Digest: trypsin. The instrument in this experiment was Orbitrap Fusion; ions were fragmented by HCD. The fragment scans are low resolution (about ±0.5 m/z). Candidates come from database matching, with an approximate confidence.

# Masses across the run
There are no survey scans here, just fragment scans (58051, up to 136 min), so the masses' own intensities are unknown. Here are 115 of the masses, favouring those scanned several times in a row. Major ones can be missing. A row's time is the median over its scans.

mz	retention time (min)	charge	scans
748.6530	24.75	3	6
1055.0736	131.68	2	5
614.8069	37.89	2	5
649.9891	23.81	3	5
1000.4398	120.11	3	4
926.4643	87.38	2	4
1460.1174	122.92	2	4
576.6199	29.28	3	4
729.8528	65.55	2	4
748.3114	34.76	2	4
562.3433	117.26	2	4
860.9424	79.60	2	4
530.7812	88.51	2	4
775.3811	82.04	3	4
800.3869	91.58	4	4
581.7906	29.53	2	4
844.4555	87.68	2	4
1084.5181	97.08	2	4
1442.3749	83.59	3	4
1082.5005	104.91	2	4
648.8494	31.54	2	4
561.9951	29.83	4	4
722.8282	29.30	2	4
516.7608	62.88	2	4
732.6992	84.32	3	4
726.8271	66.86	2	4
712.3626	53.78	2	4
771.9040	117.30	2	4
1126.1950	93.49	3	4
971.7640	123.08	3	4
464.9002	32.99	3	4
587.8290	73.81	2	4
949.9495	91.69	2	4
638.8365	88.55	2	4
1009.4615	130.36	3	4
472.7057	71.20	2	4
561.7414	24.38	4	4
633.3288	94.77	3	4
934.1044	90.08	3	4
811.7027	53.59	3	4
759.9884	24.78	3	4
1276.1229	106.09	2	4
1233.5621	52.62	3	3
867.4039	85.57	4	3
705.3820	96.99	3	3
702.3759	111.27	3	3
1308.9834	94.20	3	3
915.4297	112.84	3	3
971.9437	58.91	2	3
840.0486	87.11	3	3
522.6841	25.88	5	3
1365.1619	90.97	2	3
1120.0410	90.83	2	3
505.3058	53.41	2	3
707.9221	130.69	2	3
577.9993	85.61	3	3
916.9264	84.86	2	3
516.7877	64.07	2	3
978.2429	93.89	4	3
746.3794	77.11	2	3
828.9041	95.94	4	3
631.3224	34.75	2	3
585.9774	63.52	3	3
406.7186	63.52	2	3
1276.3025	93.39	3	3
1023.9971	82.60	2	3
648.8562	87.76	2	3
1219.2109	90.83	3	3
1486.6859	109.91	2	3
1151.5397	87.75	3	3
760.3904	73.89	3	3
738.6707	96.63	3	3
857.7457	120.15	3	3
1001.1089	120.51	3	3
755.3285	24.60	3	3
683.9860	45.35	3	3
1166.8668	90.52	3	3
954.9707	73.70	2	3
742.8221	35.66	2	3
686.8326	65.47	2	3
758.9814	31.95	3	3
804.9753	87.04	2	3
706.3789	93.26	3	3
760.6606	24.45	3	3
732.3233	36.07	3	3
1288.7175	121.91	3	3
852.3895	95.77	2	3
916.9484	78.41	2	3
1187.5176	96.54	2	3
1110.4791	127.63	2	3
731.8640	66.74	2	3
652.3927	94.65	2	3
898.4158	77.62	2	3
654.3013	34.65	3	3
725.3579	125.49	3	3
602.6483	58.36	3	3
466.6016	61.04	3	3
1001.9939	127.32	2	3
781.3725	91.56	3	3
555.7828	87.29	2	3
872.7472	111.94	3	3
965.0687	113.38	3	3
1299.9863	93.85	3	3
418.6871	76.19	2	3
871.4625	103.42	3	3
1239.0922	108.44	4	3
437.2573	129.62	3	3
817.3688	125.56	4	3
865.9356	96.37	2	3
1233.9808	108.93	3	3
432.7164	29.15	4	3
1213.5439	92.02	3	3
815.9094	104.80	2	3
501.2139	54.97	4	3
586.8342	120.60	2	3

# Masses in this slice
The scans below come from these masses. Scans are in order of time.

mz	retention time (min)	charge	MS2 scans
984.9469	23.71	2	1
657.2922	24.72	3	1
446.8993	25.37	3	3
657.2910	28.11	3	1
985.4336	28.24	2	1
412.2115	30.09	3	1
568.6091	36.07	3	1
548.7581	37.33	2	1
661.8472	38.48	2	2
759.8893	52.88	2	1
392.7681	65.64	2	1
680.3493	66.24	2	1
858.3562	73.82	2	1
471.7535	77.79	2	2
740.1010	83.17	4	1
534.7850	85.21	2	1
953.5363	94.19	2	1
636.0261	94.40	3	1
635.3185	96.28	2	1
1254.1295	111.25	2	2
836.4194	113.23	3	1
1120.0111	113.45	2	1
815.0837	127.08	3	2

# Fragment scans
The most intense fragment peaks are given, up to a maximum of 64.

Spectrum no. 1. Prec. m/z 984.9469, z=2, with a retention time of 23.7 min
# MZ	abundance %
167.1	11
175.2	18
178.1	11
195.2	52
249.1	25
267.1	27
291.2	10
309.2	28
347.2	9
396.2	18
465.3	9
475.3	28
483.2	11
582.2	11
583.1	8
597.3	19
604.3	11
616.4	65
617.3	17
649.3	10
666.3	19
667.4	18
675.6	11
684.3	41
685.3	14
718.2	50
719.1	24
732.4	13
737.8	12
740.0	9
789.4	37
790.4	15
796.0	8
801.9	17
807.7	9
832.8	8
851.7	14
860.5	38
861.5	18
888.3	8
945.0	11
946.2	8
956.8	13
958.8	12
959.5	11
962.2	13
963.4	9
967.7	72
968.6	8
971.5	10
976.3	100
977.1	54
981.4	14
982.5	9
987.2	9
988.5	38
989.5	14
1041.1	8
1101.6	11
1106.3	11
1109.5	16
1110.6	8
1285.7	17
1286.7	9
Fragment ions:
976.3,parent-H2O++
195.2,b2
684.3,b7
988.5,y11
860.5,y10
789.4,y9
309.2,b3
475.3,y5
597.3,b6
666.3,b7-H2O
396.2,b4
861.5,y10 13C
175.2,y1
1285.7,y14
1109.5,b11
790.4,y9 13C
685.3,b7 13C
989.5,y11 13C
981.4,b10
732.4,y8
1101.6,y12
167.1,a2
483.2,b5
604.3,y6
971.5,y11-NH3
291.2,b3-H2O
1286.7,y14 13C
465.3,b5-H2O
347.2,y3
982.5,b10 13C
1110.6,b11 13C
Rank 1: GHNSSNSPSLQAGGAEGAGDR (probable, 90%)

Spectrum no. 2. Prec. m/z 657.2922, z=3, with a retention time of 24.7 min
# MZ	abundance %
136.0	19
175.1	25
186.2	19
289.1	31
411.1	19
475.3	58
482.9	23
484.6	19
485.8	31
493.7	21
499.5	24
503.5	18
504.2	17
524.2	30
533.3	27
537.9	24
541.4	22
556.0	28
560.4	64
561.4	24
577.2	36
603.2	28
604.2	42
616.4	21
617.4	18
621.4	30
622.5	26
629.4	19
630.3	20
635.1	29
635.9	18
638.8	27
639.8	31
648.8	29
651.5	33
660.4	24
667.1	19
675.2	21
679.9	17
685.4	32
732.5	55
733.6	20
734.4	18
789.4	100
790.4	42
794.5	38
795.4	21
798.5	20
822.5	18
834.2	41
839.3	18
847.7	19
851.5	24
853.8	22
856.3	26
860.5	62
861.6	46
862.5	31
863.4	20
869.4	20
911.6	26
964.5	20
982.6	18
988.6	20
Relative to scan 1, this peptide measures about 0.98 Da heavier. Recurring here: that scan's y1, y5, y6, y8, y9, y10 and y11.
Fragment ions:
789.4,y9
860.5,y10
475.3,y5
732.5,y8
604.2,y6
790.4,y9 13C
651.5,parent-H2O+++
685.4,b7
556.0,b11++
175.1,y1
851.5,b9-H2O
869.4,b9
988.6,y11
733.6,y8 13C
982.6,b10
Rank 1: GHNSSN[Deamidated]SPSLQAGGAEGAGDR (possible, 50%); GHN[Deamidated]SSNSPSLQAGGAEGAGDR (possible, 40%)

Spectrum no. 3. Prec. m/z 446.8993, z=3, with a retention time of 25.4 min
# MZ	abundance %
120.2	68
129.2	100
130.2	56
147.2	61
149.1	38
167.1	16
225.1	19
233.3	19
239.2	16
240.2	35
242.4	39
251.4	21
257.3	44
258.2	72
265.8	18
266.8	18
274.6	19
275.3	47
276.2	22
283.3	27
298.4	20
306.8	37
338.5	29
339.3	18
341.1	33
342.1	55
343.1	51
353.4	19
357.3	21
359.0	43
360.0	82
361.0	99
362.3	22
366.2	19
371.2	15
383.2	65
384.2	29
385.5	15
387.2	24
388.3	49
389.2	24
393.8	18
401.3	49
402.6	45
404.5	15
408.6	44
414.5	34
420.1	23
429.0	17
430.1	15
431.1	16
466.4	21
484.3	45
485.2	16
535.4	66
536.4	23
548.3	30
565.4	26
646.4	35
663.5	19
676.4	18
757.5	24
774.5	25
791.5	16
Fragment ions:
129.2,y1-H2O
120.2,immonium F
535.4,y4
383.2,b4-H2O
147.2,y1
388.3,y3
401.3,b4
275.3,y2
257.3,y2-H2O
548.3,b5
774.5,y6-NH3
536.4,y4 13C
663.5,y5
265.8,b5-H2O++
676.4,b6
393.8,b7-H2O++
791.5,y6
Rank 1: KGNTM[Oxidation]QQFLQK (confident, 99%)

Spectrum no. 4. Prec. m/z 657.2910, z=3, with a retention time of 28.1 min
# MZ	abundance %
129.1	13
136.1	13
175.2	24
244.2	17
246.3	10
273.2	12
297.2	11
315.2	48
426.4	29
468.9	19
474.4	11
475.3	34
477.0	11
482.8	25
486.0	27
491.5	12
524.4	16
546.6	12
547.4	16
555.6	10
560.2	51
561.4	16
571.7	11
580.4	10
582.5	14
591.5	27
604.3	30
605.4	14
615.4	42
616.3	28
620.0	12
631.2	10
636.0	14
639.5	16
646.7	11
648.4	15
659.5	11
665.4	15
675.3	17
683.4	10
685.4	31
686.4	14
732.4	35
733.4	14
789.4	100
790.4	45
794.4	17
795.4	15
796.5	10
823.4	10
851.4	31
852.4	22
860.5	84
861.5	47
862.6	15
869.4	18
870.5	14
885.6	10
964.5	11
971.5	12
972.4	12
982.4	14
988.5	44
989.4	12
Compared with scan 1, the neutral mass is about 0.97 Da heavier. The peaks in common include scan 1's y1, y5, y6, y8, y9, y10 and y11.
Fragment ions:
789.4,y9
860.5,y10
861.5,y10 13C
790.4,y9 13C
988.5,y11
732.4,y8
475.3,y5
685.4,b7
851.4,b9-H2O
604.3,y6
591.5,b12++
482.8,b10-H2O++
175.2,y1
869.4,b9
675.3,y7
639.5,b14-H2O++
648.4,b14++
733.4,y8 13C
686.4,b7 13C
582.5,b12-H2O++
605.4,y6 13C
982.4,b10
989.4,y11 13C
620.0,b13++
273.2,y2-NH3
Rank 1: GHNSSN[Deamidated]SPSLQAGGAEGAGDR (possible, 60%); GHN[Deamidated]SSNSPSLQAGGAEGAGDR (unlikely, 35%)

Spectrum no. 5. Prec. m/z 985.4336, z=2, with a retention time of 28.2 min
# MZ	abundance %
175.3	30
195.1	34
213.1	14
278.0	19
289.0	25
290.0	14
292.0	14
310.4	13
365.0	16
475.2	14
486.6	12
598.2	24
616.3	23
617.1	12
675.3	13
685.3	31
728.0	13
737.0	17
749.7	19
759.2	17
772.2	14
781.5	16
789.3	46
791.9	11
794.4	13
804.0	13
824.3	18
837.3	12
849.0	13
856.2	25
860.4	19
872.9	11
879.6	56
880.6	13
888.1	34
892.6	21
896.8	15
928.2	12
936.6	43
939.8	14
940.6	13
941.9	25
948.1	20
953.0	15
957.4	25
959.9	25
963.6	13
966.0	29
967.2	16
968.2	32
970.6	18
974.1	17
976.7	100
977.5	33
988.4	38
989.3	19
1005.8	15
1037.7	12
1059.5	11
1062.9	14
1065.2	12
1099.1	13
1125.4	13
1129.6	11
Against scan 1, the neutral mass is about 0.97 Da heavier. Shared peaks include scan 1's b2, y5, y9, y10 and y11.
Fragment ions:
976.7,parent-H2O++
879.6,y19-H2O++
789.3,y9
988.4,y11
195.1,b2
685.3,b7
598.2,b6
860.4,y10
989.3,y11 13C
475.2,y5
292.0,b3-H2O
675.3,y7
Rank 1: GHN[Deamidated]SSNSPSLQAGGAEGAGDR (likely, 80%); GHNSSN[Deamidated]SPSLQAGGAEGAGDR (unlikely, 15%)

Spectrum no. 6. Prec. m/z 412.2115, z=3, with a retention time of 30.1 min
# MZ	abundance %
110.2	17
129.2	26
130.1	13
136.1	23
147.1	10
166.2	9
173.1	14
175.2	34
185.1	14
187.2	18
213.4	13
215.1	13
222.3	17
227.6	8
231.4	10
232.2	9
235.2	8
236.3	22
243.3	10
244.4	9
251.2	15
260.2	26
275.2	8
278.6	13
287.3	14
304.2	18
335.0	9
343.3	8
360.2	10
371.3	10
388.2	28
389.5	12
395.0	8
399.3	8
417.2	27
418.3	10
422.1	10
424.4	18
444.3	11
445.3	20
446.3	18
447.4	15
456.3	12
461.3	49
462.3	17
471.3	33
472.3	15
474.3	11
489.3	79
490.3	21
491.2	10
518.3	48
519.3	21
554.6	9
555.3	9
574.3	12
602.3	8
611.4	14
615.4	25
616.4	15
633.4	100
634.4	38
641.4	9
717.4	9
Fragment ions:
633.4,y5
489.3,b4
461.3,a4
518.3,y4
634.4,y5 13C
175.2,y1
471.3,b4-H2O
388.2,b3
417.2,y3
260.2,b2
129.2,a1
519.3,y4 13C
490.3,b4 13C
304.2,y2
424.4,y7++
418.3,y3 13C
717.4,b6
602.3,b5
399.3,y3-H2O
Rank 1: RCQTIDTLER (probable, 90%)

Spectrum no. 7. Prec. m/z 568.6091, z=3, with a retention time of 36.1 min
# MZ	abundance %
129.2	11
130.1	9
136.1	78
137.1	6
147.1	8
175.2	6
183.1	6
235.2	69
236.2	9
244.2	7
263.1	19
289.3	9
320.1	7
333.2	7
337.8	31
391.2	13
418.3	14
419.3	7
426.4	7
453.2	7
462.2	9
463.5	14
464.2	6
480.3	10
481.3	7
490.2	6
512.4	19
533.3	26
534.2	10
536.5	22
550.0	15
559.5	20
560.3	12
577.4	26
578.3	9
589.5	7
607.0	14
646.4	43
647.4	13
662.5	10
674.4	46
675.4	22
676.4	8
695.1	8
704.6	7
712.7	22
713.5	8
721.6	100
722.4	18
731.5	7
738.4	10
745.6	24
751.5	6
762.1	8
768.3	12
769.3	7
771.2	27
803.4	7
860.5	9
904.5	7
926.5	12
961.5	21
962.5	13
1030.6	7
Fragment ions:
721.6,y13++
136.1,immonium Y
235.2,a2
674.4,y6
337.8,y6++
771.2,y14++
577.4,y5
675.4,y6 13C
961.5,y9
263.1,b2
550.0,y10++
607.0,y11++
962.5,y9 13C
480.3,y4
462.2,y4-H2O
289.3,y5++
578.3,y5 13C
762.1,y14-H2O++
1030.6,b9
803.4,y7
333.2,y3
904.5,y8
175.2,y1
Rank 1: YVTQNHGTEPPFTGR (confident, 99%)

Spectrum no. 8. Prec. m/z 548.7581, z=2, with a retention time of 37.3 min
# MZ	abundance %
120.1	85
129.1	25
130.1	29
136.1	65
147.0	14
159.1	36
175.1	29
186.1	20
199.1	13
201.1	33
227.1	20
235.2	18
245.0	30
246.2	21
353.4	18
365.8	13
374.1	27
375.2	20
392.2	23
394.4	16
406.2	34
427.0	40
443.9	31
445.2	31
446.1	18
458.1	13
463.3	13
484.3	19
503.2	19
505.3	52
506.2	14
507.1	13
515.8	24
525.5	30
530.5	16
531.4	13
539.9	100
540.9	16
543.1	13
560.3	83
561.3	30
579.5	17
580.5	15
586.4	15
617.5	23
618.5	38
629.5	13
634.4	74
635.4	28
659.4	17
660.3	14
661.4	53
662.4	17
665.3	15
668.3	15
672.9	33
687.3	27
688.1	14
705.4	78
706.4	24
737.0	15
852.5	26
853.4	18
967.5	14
Fragment ions:
539.9,parent-H2O++
120.1,immonium F
705.4,y6
634.4,y5
505.3,y4
427.0,y7++
406.2,y3
445.2,b4-H2O
245.0,b2
175.1,y1
635.4,y5 13C
374.1,b3-H2O
852.5,y7
706.4,y6 13C
392.2,b3
227.1,b2-H2O
484.3,y8++
353.4,y6++
853.4,y7 13C
967.5,y8
506.2,y4 13C
463.3,b4
Rank 1: EDFAEVCKR (probable, 90%)

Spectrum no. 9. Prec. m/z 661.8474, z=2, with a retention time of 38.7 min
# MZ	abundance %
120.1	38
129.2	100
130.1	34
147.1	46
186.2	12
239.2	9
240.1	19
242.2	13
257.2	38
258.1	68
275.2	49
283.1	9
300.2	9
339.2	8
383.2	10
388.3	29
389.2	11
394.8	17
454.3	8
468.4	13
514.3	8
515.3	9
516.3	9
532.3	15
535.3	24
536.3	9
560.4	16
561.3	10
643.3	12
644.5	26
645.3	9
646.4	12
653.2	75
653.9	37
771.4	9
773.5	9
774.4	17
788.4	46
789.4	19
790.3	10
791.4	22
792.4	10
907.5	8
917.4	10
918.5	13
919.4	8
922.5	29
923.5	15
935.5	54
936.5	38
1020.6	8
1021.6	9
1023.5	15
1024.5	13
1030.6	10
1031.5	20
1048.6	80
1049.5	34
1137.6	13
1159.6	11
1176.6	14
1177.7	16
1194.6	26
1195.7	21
Against scan 3, this peptide measures about 16.00 Da lighter. The peaks in common include scan 3's y1, y2, y3, y4 and y6. Shifted by that mass: that scan's b5 to 532.3.
Fragment ions:
129.2,y1-H2O
1048.6,b9
653.2,parent-H2O++
935.5,b8
275.2,y2
788.4,b7
147.1,y1
120.1,immonium F
936.5,b8 13C
257.2,y2-H2O
1049.5,b9 13C
388.3,y3
922.5,y7
1194.6,y10
535.3,y4
791.4,y6
1195.7,y10 13C
1031.5,b9-NH3
789.4,b7 13C
774.4,y6-NH3
1023.5,y8
923.5,y7 13C
532.3,b5
1176.6,b10
468.4,b8++
918.5,b8-NH3
1137.6,y9
1024.5,y8 13C
643.3,b6-NH3
186.2,b2
646.4,y5-NH3
389.2,y3 13C
1159.6,b10-NH3
383.2,b4-H2O
917.4,b8-H2O
792.4,y6 13C
1030.6,b9-H2O
515.3,b5-NH3
300.2,b3
283.1,b3-NH3
771.4,b7-NH3
773.5,y6-H2O
536.3,y4 13C
1020.6,a9
919.4,b8-NH3 13C
514.3,b5-H2O
907.5,a8
Rank 1: KGNTMQQFLQK (confident, 99%)

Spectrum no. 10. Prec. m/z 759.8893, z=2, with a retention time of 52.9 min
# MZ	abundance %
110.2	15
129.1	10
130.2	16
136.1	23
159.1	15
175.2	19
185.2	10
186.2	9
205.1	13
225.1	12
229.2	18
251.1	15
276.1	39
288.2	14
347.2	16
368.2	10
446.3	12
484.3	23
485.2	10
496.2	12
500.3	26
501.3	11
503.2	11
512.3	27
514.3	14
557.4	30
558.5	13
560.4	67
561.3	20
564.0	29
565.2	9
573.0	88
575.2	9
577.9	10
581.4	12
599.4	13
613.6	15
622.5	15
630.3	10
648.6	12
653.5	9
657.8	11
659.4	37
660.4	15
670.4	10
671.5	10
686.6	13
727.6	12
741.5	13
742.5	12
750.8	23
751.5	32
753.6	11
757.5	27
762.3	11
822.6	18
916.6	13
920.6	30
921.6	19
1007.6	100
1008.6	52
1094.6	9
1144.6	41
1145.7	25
Fragment ions:
1007.6,y9
573.0,y10++
1008.6,y9 13C
1144.6,y10
276.1,b3
920.6,y8
557.4,y5
757.5,y7
512.3,b5
500.3,y4
1145.7,y10 13C
484.3,a5
750.8,parent-H2O++
136.1,immonium Y
175.2,y1
921.6,y8 13C
347.2,a4
110.2,immonium H
622.5,y11++
599.4,b6
686.6,y13++
205.1,b2
558.5,y5 13C
581.4,b6-H2O
501.3,y4 13C
762.3,b7
670.4,y6
Rank 1: FGAVHSYSIGPVER (confident, 99%)

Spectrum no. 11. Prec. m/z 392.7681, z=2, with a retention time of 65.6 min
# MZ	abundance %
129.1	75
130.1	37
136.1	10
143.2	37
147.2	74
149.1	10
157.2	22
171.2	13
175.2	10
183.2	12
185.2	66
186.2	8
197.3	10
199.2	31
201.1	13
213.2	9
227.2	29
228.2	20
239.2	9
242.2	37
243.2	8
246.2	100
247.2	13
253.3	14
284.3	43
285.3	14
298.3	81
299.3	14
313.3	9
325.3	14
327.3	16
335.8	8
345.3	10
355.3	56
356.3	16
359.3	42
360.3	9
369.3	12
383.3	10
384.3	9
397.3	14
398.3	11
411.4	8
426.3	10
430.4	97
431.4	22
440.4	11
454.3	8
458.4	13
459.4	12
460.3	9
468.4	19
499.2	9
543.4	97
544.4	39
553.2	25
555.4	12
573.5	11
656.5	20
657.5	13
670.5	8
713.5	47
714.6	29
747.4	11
Fragment ions:
246.2,y2
543.4,y5
430.4,y4
129.1,b2
147.2,y1
355.3,b4
713.5,y7
359.3,y3
544.4,y5 13C
242.2,b3
431.4,y4 13C
656.5,y6
356.3,b4 13C
426.3,b5
360.3,y3 13C
Rank 1: AGLLAIVK (confident, 99%)

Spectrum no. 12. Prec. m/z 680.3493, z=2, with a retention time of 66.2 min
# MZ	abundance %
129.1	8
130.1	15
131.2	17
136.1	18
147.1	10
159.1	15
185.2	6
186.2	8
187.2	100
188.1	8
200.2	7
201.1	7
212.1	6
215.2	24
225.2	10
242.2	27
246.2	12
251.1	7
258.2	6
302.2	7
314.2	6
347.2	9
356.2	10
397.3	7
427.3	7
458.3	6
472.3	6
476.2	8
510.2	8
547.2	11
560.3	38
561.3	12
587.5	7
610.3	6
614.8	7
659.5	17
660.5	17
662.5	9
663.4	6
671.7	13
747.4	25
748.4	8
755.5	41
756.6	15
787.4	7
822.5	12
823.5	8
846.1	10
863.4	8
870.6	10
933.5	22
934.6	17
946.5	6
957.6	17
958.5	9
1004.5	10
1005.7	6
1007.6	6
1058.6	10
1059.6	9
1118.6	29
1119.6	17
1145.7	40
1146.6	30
Fragment ions:
1118.6,y10
242.2,b2
747.4,y7
933.5,y8
934.6,y8 13C
1119.6,y10 13C
130.1,y1-NH3
159.1,immonium W
671.7,parent-H2O++
547.2,y5
147.1,y1
1004.5,y9
356.2,b3
225.2,b2-NH3
347.2,y3
748.4,y7 13C
129.1,y1-H2O
476.2,y4
427.3,b4
1005.7,y9 13C
258.2,y2-H2O
Rank 1: LQNAWSLAEAEK (confident, 99%)

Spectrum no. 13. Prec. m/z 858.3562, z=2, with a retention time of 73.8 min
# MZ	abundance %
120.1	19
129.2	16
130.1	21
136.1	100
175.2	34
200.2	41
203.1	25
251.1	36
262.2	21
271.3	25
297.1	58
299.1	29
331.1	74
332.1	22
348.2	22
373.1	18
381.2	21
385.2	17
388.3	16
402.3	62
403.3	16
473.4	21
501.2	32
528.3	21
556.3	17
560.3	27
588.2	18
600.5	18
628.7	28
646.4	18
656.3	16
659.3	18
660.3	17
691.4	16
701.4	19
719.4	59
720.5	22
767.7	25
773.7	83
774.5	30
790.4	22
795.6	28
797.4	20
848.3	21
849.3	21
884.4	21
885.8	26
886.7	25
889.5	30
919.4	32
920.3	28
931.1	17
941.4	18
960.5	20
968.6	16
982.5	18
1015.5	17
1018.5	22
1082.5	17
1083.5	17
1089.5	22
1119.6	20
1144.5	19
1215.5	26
Fragment ions:
136.1,immonium Y
331.1,b3
402.3,b4
297.1,y2
175.2,a2
919.4,b9
501.2,b5
1215.5,y10
203.1,b2
849.3,parent-H2O++
884.4,y7
797.4,y6
701.4,b7
1144.5,y9
385.2,b4-NH3
1015.5,y8
403.3,b4 13C
Rank 1: MAQAVAEMSHYAEYD (confident, 99%)

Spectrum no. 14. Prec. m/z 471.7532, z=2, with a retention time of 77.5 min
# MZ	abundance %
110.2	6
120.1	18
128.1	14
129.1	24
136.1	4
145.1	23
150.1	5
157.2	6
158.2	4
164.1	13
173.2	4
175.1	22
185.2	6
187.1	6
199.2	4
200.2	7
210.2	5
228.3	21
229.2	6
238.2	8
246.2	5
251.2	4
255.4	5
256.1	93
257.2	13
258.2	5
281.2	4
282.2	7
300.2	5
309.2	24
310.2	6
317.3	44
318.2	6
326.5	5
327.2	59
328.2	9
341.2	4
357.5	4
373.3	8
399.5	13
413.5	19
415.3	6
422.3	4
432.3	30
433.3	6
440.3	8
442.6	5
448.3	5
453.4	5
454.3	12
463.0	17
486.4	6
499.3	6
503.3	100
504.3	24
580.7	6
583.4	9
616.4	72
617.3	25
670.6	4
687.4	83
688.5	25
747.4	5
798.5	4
Fragment ions:
503.3,y5
256.1,b2
687.4,y7
616.4,y6
327.2,b3
317.3,y3
432.3,y4
617.3,y6 13C
688.5,y7 13C
309.2,b3-H2O
504.3,y5 13C
175.1,y1
228.3,a2 or y2-H2O
463.0,parent-H2O++
128.1,b1
440.3,b4
238.2,b2-H2O
433.3,y4 13C
415.3,y4-NH3
157.2,y1-H2O
246.2,y2
798.5,y8-NH3
422.3,b4-H2O
Rank 1: [Formyl]-VQALADAAR (probable, 90%)

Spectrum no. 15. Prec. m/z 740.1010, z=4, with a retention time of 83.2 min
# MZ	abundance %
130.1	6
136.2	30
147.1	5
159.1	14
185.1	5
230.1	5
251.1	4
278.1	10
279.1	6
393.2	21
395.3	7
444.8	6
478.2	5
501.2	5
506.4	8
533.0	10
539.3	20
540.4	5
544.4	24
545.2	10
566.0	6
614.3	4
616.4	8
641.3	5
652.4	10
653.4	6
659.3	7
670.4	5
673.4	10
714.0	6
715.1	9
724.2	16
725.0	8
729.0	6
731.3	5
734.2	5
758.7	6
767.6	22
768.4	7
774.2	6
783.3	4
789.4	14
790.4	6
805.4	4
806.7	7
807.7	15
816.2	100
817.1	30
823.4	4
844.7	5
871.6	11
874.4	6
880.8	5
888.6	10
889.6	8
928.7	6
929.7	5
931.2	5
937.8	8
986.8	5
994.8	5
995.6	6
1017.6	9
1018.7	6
Fragment ions:
816.2,y14++
136.2,immonium Y
544.4,y14+++
767.6,y13++
393.2,b3
539.3,y4
724.2,y12++
789.4,y6
159.1,immonium W
871.6,y7-NH3 or y15-H2O++
673.4,y11++
652.4,y5
278.1,b2
888.6,y7
715.1,y12-H2O++
1017.6,y8
616.4,y10++
395.3,y6++
444.8,y7++
1018.7,y8 13C
790.4,y6 13C
653.4,y5 13C
478.2,a4
641.3,a5
540.4,y4 13C
783.3,b6
Rank 1: YNDIYNWDNEPSTNTLEVHIHNLR (confident, 99%)

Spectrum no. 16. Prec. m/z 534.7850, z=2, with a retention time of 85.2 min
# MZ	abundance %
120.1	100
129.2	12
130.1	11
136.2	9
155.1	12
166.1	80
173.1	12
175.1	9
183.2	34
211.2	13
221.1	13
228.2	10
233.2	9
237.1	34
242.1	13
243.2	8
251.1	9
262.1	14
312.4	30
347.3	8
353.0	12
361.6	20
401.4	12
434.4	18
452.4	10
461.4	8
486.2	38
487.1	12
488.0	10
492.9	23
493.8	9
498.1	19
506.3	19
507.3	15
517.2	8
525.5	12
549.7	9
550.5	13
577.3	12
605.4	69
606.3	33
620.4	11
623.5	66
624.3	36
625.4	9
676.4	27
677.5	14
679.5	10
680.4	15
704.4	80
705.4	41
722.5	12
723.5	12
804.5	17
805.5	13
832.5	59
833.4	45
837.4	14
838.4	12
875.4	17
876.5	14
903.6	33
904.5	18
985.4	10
Fragment ions:
120.1,immonium F
166.1,y1
704.4,b5
605.4,b4
832.5,b6
705.4,b5 13C
237.1,y2
903.6,b7
606.3,b4 13C
676.4,a5
506.3,b3
904.5,b7 13C
804.5,a6
129.2,a1
577.3,a4
136.2,immonium Y
347.3,y3-H2O
Rank 1: RWYVVQAF (probable, 95%)

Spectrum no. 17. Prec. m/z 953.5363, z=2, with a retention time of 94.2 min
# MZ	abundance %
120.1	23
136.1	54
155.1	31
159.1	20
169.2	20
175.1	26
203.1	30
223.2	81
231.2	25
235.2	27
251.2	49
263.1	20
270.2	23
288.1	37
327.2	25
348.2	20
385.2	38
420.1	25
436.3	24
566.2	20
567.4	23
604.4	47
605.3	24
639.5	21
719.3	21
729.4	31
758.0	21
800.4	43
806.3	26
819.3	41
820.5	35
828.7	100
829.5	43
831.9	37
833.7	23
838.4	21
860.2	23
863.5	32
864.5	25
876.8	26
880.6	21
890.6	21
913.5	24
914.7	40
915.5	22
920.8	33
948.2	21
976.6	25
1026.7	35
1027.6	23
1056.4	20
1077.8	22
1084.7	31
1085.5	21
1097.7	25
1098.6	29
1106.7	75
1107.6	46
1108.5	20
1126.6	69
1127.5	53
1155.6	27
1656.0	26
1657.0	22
Fragment ions:
828.7,y16++
223.2,a2
1106.7,b10
251.2,b2
1107.6,b10 13C
800.4,y8
1026.7,y10
863.5,b8-NH3
729.4,y7
175.1,y1
1656.0,y16
976.6,b9-NH3
913.5,y9
1027.6,y10 13C
120.1,immonium F
1657.0,y16 13C
639.5,b6
880.6,b8
348.2,b3
Rank 1: HIPGFSQILLAGNLAQAR (probable, 90%)

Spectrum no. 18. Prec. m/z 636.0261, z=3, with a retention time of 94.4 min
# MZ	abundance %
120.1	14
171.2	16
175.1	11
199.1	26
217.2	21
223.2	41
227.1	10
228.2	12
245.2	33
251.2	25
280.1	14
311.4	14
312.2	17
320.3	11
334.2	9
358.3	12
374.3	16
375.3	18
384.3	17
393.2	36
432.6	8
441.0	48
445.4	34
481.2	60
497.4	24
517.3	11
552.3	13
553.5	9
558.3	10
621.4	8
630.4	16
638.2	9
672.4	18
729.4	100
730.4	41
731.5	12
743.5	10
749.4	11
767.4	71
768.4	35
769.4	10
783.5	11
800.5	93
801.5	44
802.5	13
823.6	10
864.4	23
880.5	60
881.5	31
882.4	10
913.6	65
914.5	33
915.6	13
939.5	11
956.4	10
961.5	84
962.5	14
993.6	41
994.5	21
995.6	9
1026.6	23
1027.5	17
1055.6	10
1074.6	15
The same neutral mass as scan 17, at another charge and at about the same time. Shared peaks include scan 17's b2, b8, y1, y7, y8, y9 and y10.
Fragment ions:
729.4,y7
800.5,y8
767.4,b7
913.6,y9
880.5,b8
441.0,b8++
801.5,y8 13C
223.2,a2
993.6,b9
730.4,y7 13C
768.4,b7 13C
445.4,y4
914.5,y9 13C
881.5,b8 13C
251.2,b2
497.4,b9++
1026.6,y10
994.5,b9 13C
672.4,y6
384.3,b7++
1027.5,y10 13C
374.3,y3
630.4,parent-H2O+++
120.1,immonium F
552.3,b5
228.2,y2-H2O
749.4,b7-H2O
783.5,y8-NH3
175.1,y1
320.3,b6++ or a3
558.3,y5
621.4,b6-H2O
Rank 1: HIPGFSQILLAGNLAQAR (confident, 99%)

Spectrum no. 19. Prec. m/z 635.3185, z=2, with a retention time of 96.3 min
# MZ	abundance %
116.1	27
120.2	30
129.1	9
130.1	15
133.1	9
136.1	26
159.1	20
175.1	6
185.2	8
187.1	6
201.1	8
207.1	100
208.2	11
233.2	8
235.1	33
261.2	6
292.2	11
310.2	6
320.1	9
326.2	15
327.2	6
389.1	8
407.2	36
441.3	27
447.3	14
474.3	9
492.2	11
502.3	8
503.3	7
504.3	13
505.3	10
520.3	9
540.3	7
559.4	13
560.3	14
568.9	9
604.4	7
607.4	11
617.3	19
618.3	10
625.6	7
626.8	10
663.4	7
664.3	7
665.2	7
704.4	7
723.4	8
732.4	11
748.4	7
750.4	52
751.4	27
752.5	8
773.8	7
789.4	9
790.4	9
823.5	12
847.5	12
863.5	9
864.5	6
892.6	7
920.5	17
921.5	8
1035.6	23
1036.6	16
Fragment ions:
207.1,a2
750.4,y7
407.2,b4
235.1,b2
120.2,immonium F
441.3,y4
751.4,y7 13C
116.1,y1
1035.6,y10
617.3,b6
1036.6,y10 13C
292.2,b3
732.4,y7-H2O
492.2,a5
618.3,b6 13C
520.3,b5
863.5,y8
502.3,b5-H2O
389.1,b4-H2O
540.3,y5
864.5,y8 13C
Rank 1: SFGDIPLVHGMP (confident, 99%)

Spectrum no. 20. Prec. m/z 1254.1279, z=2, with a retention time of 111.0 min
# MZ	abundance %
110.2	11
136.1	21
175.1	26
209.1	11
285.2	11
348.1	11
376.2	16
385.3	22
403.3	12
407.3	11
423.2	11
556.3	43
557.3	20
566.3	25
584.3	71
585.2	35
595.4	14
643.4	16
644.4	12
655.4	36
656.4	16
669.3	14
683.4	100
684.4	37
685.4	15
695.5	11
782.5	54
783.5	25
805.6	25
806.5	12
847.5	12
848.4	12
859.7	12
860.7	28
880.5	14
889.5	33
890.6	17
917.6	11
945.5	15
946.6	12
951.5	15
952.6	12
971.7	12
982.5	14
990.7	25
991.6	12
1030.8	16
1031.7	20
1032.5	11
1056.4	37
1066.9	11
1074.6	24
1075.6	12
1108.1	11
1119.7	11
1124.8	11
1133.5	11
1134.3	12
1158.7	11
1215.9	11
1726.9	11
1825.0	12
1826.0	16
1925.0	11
Fragment ions:
683.4,b6
584.3,b5
782.5,b7
556.3,a5
684.4,b6 13C
655.4,a6
585.2,b5 13C
889.5,y7
175.1,y1
566.3,y4 or b5-H2O
990.7,y8
783.5,b7 13C
1074.6,b9
385.3,y3-H2O
136.1,immonium Y
890.6,y7 13C
1826.0,y15 13C
376.2,b3
945.5,b8
403.3,y3
991.6,y8 13C
1825.0,y15
1075.6,b9 13C
971.7,b17++
110.2,immonium H
348.1,a3
1066.9,y18++
1925.0,b17-NH3
1119.7,y9
Rank 1: LFDAHVVYEAENETPLLYIDR (confident, 99%)

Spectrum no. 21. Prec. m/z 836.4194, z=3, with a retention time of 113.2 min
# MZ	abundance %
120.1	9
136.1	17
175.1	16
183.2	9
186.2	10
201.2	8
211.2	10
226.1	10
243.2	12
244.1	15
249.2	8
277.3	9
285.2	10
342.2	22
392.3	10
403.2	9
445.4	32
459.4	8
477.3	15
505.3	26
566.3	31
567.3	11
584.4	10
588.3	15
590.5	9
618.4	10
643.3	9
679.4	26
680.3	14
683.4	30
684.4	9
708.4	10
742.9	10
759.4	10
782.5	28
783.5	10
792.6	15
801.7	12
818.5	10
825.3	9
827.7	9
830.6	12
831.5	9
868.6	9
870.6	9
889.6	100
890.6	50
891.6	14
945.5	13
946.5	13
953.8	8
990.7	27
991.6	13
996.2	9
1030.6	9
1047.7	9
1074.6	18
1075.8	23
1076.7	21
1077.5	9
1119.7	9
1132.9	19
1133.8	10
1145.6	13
Same neutral mass as scan 20, at another charge, but 2 min later. The peaks in common include that scan's b7, b8, b9, y1, y3, y7, y8 and y9.
Fragment ions:
889.6,y7
890.6,y7 13C
445.4,y7++
566.3,y4
683.4,b6
782.5,b7
990.7,y8
679.4,y5
342.2,b6++
1074.6,b9
136.1,immonium Y
175.1,y1
792.6,y6
680.3,y5 13C
945.5,b8
1145.6,b10
991.6,y8 13C
830.6,parent-H2O+++
243.2,b2-H2O
567.3,y4 13C
584.4,b5
783.5,b7 13C
759.4,b13++
120.1,immonium F
403.2,y3
684.4,b6 13C
1119.7,y9
Rank 1: LFDAHVVYEAENETPLLYIDR (confident, 99%)

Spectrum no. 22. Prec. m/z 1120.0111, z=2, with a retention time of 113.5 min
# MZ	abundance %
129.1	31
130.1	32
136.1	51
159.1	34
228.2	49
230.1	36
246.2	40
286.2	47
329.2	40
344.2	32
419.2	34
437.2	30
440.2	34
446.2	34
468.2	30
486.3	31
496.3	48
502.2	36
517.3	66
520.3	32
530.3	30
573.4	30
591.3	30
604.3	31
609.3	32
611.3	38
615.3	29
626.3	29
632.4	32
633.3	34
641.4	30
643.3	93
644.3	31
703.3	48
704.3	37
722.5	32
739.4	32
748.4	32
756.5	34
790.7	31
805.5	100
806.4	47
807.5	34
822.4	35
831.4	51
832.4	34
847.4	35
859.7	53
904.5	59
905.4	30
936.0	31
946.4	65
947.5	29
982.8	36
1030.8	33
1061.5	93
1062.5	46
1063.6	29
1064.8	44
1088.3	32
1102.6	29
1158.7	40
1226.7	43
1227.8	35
Fragment ions:
1061.5,y10
517.3,y5
946.4,y9
831.4,y8
228.2,y2-H2O
703.3,y7
286.2,b3-H2O
1062.5,y10 13C
246.2,y2
832.4,y8 13C
446.2,y4
633.3,b6-H2O
632.4,y6
722.5,b7
486.3,b5-H2O
615.3,y6-NH3
947.5,y9 13C
Rank 1: ISCLSFALDDLDDQADAAEAR (probable, 90%)

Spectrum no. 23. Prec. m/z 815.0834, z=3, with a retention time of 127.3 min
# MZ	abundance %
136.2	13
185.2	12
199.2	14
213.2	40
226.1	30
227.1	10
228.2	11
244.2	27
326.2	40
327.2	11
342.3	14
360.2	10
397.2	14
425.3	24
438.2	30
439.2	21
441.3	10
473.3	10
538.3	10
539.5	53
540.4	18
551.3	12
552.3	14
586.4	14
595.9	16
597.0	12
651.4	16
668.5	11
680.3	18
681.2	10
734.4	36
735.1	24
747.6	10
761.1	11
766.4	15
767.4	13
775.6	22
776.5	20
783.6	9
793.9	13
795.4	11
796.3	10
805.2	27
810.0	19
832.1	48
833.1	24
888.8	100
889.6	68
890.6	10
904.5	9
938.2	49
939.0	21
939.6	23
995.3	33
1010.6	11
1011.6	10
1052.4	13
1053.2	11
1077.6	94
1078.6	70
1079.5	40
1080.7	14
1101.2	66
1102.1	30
Fragment ions:
888.8,y16++
1077.6,y10
1078.6,y10 13C
539.5,y10++
938.2,y17++
832.1,y15++
734.4,y20+++
438.2,b4-H2O
226.1,b2-H2O
244.2,b2
775.6,y14++
680.3,y6
595.9,y11++
552.3,b5-NH3
1052.4,y19++
551.3,b5-H2O
795.4,y7
668.5,b6
761.1,b14++
681.2,y6 13C
Rank 1: ENPDLVLLDIMLPGKDGMTICR (probable, 90%)

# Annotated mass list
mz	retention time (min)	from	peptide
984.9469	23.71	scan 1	GHNSSNSPSLQAGGAEGAGDR
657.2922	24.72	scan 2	GHNSSN[Deamidated]SPSLQAGGAEGAGDR (site uncertain)
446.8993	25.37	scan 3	KGNTM[Oxidation]QQFLQK
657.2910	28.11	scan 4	GHNSSN[Deamidated]SPSLQAGGAEGAGDR (site uncertain)
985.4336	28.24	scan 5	GHN[Deamidated]SSNSPSLQAGGAEGAGDR (site uncertain)
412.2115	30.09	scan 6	RCQTIDTLER
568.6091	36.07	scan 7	YVTQNHGTEPPFTGR
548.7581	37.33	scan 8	EDFAEVCKR
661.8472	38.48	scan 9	KGNTMQQFLQK
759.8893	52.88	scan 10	FGAVHSYSIGPVER
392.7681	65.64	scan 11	AGLLAIVK
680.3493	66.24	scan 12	LQNAWSLAEAEK
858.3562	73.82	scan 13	MAQAVAEMSHYAEYD
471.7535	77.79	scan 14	[Formyl]-VQALADAAR
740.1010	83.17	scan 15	YNDIYNWDNEPSTNTLEVHIHNLR
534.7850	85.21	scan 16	RWYVVQAF
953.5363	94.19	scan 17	HIPGFSQILLAGNLAQAR
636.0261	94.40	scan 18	HIPGFSQILLAGNLAQAR
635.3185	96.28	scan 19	SFGDIPLVHGMP
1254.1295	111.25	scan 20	LFDAHVVYEAENETPLLYIDR
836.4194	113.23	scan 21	LFDAHVVYEAENETPLLYIDR
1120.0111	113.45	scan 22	ISCLSFALDDLDDQADAAEAR
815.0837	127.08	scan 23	ENPDLVLLDIMLPGKDGMTICR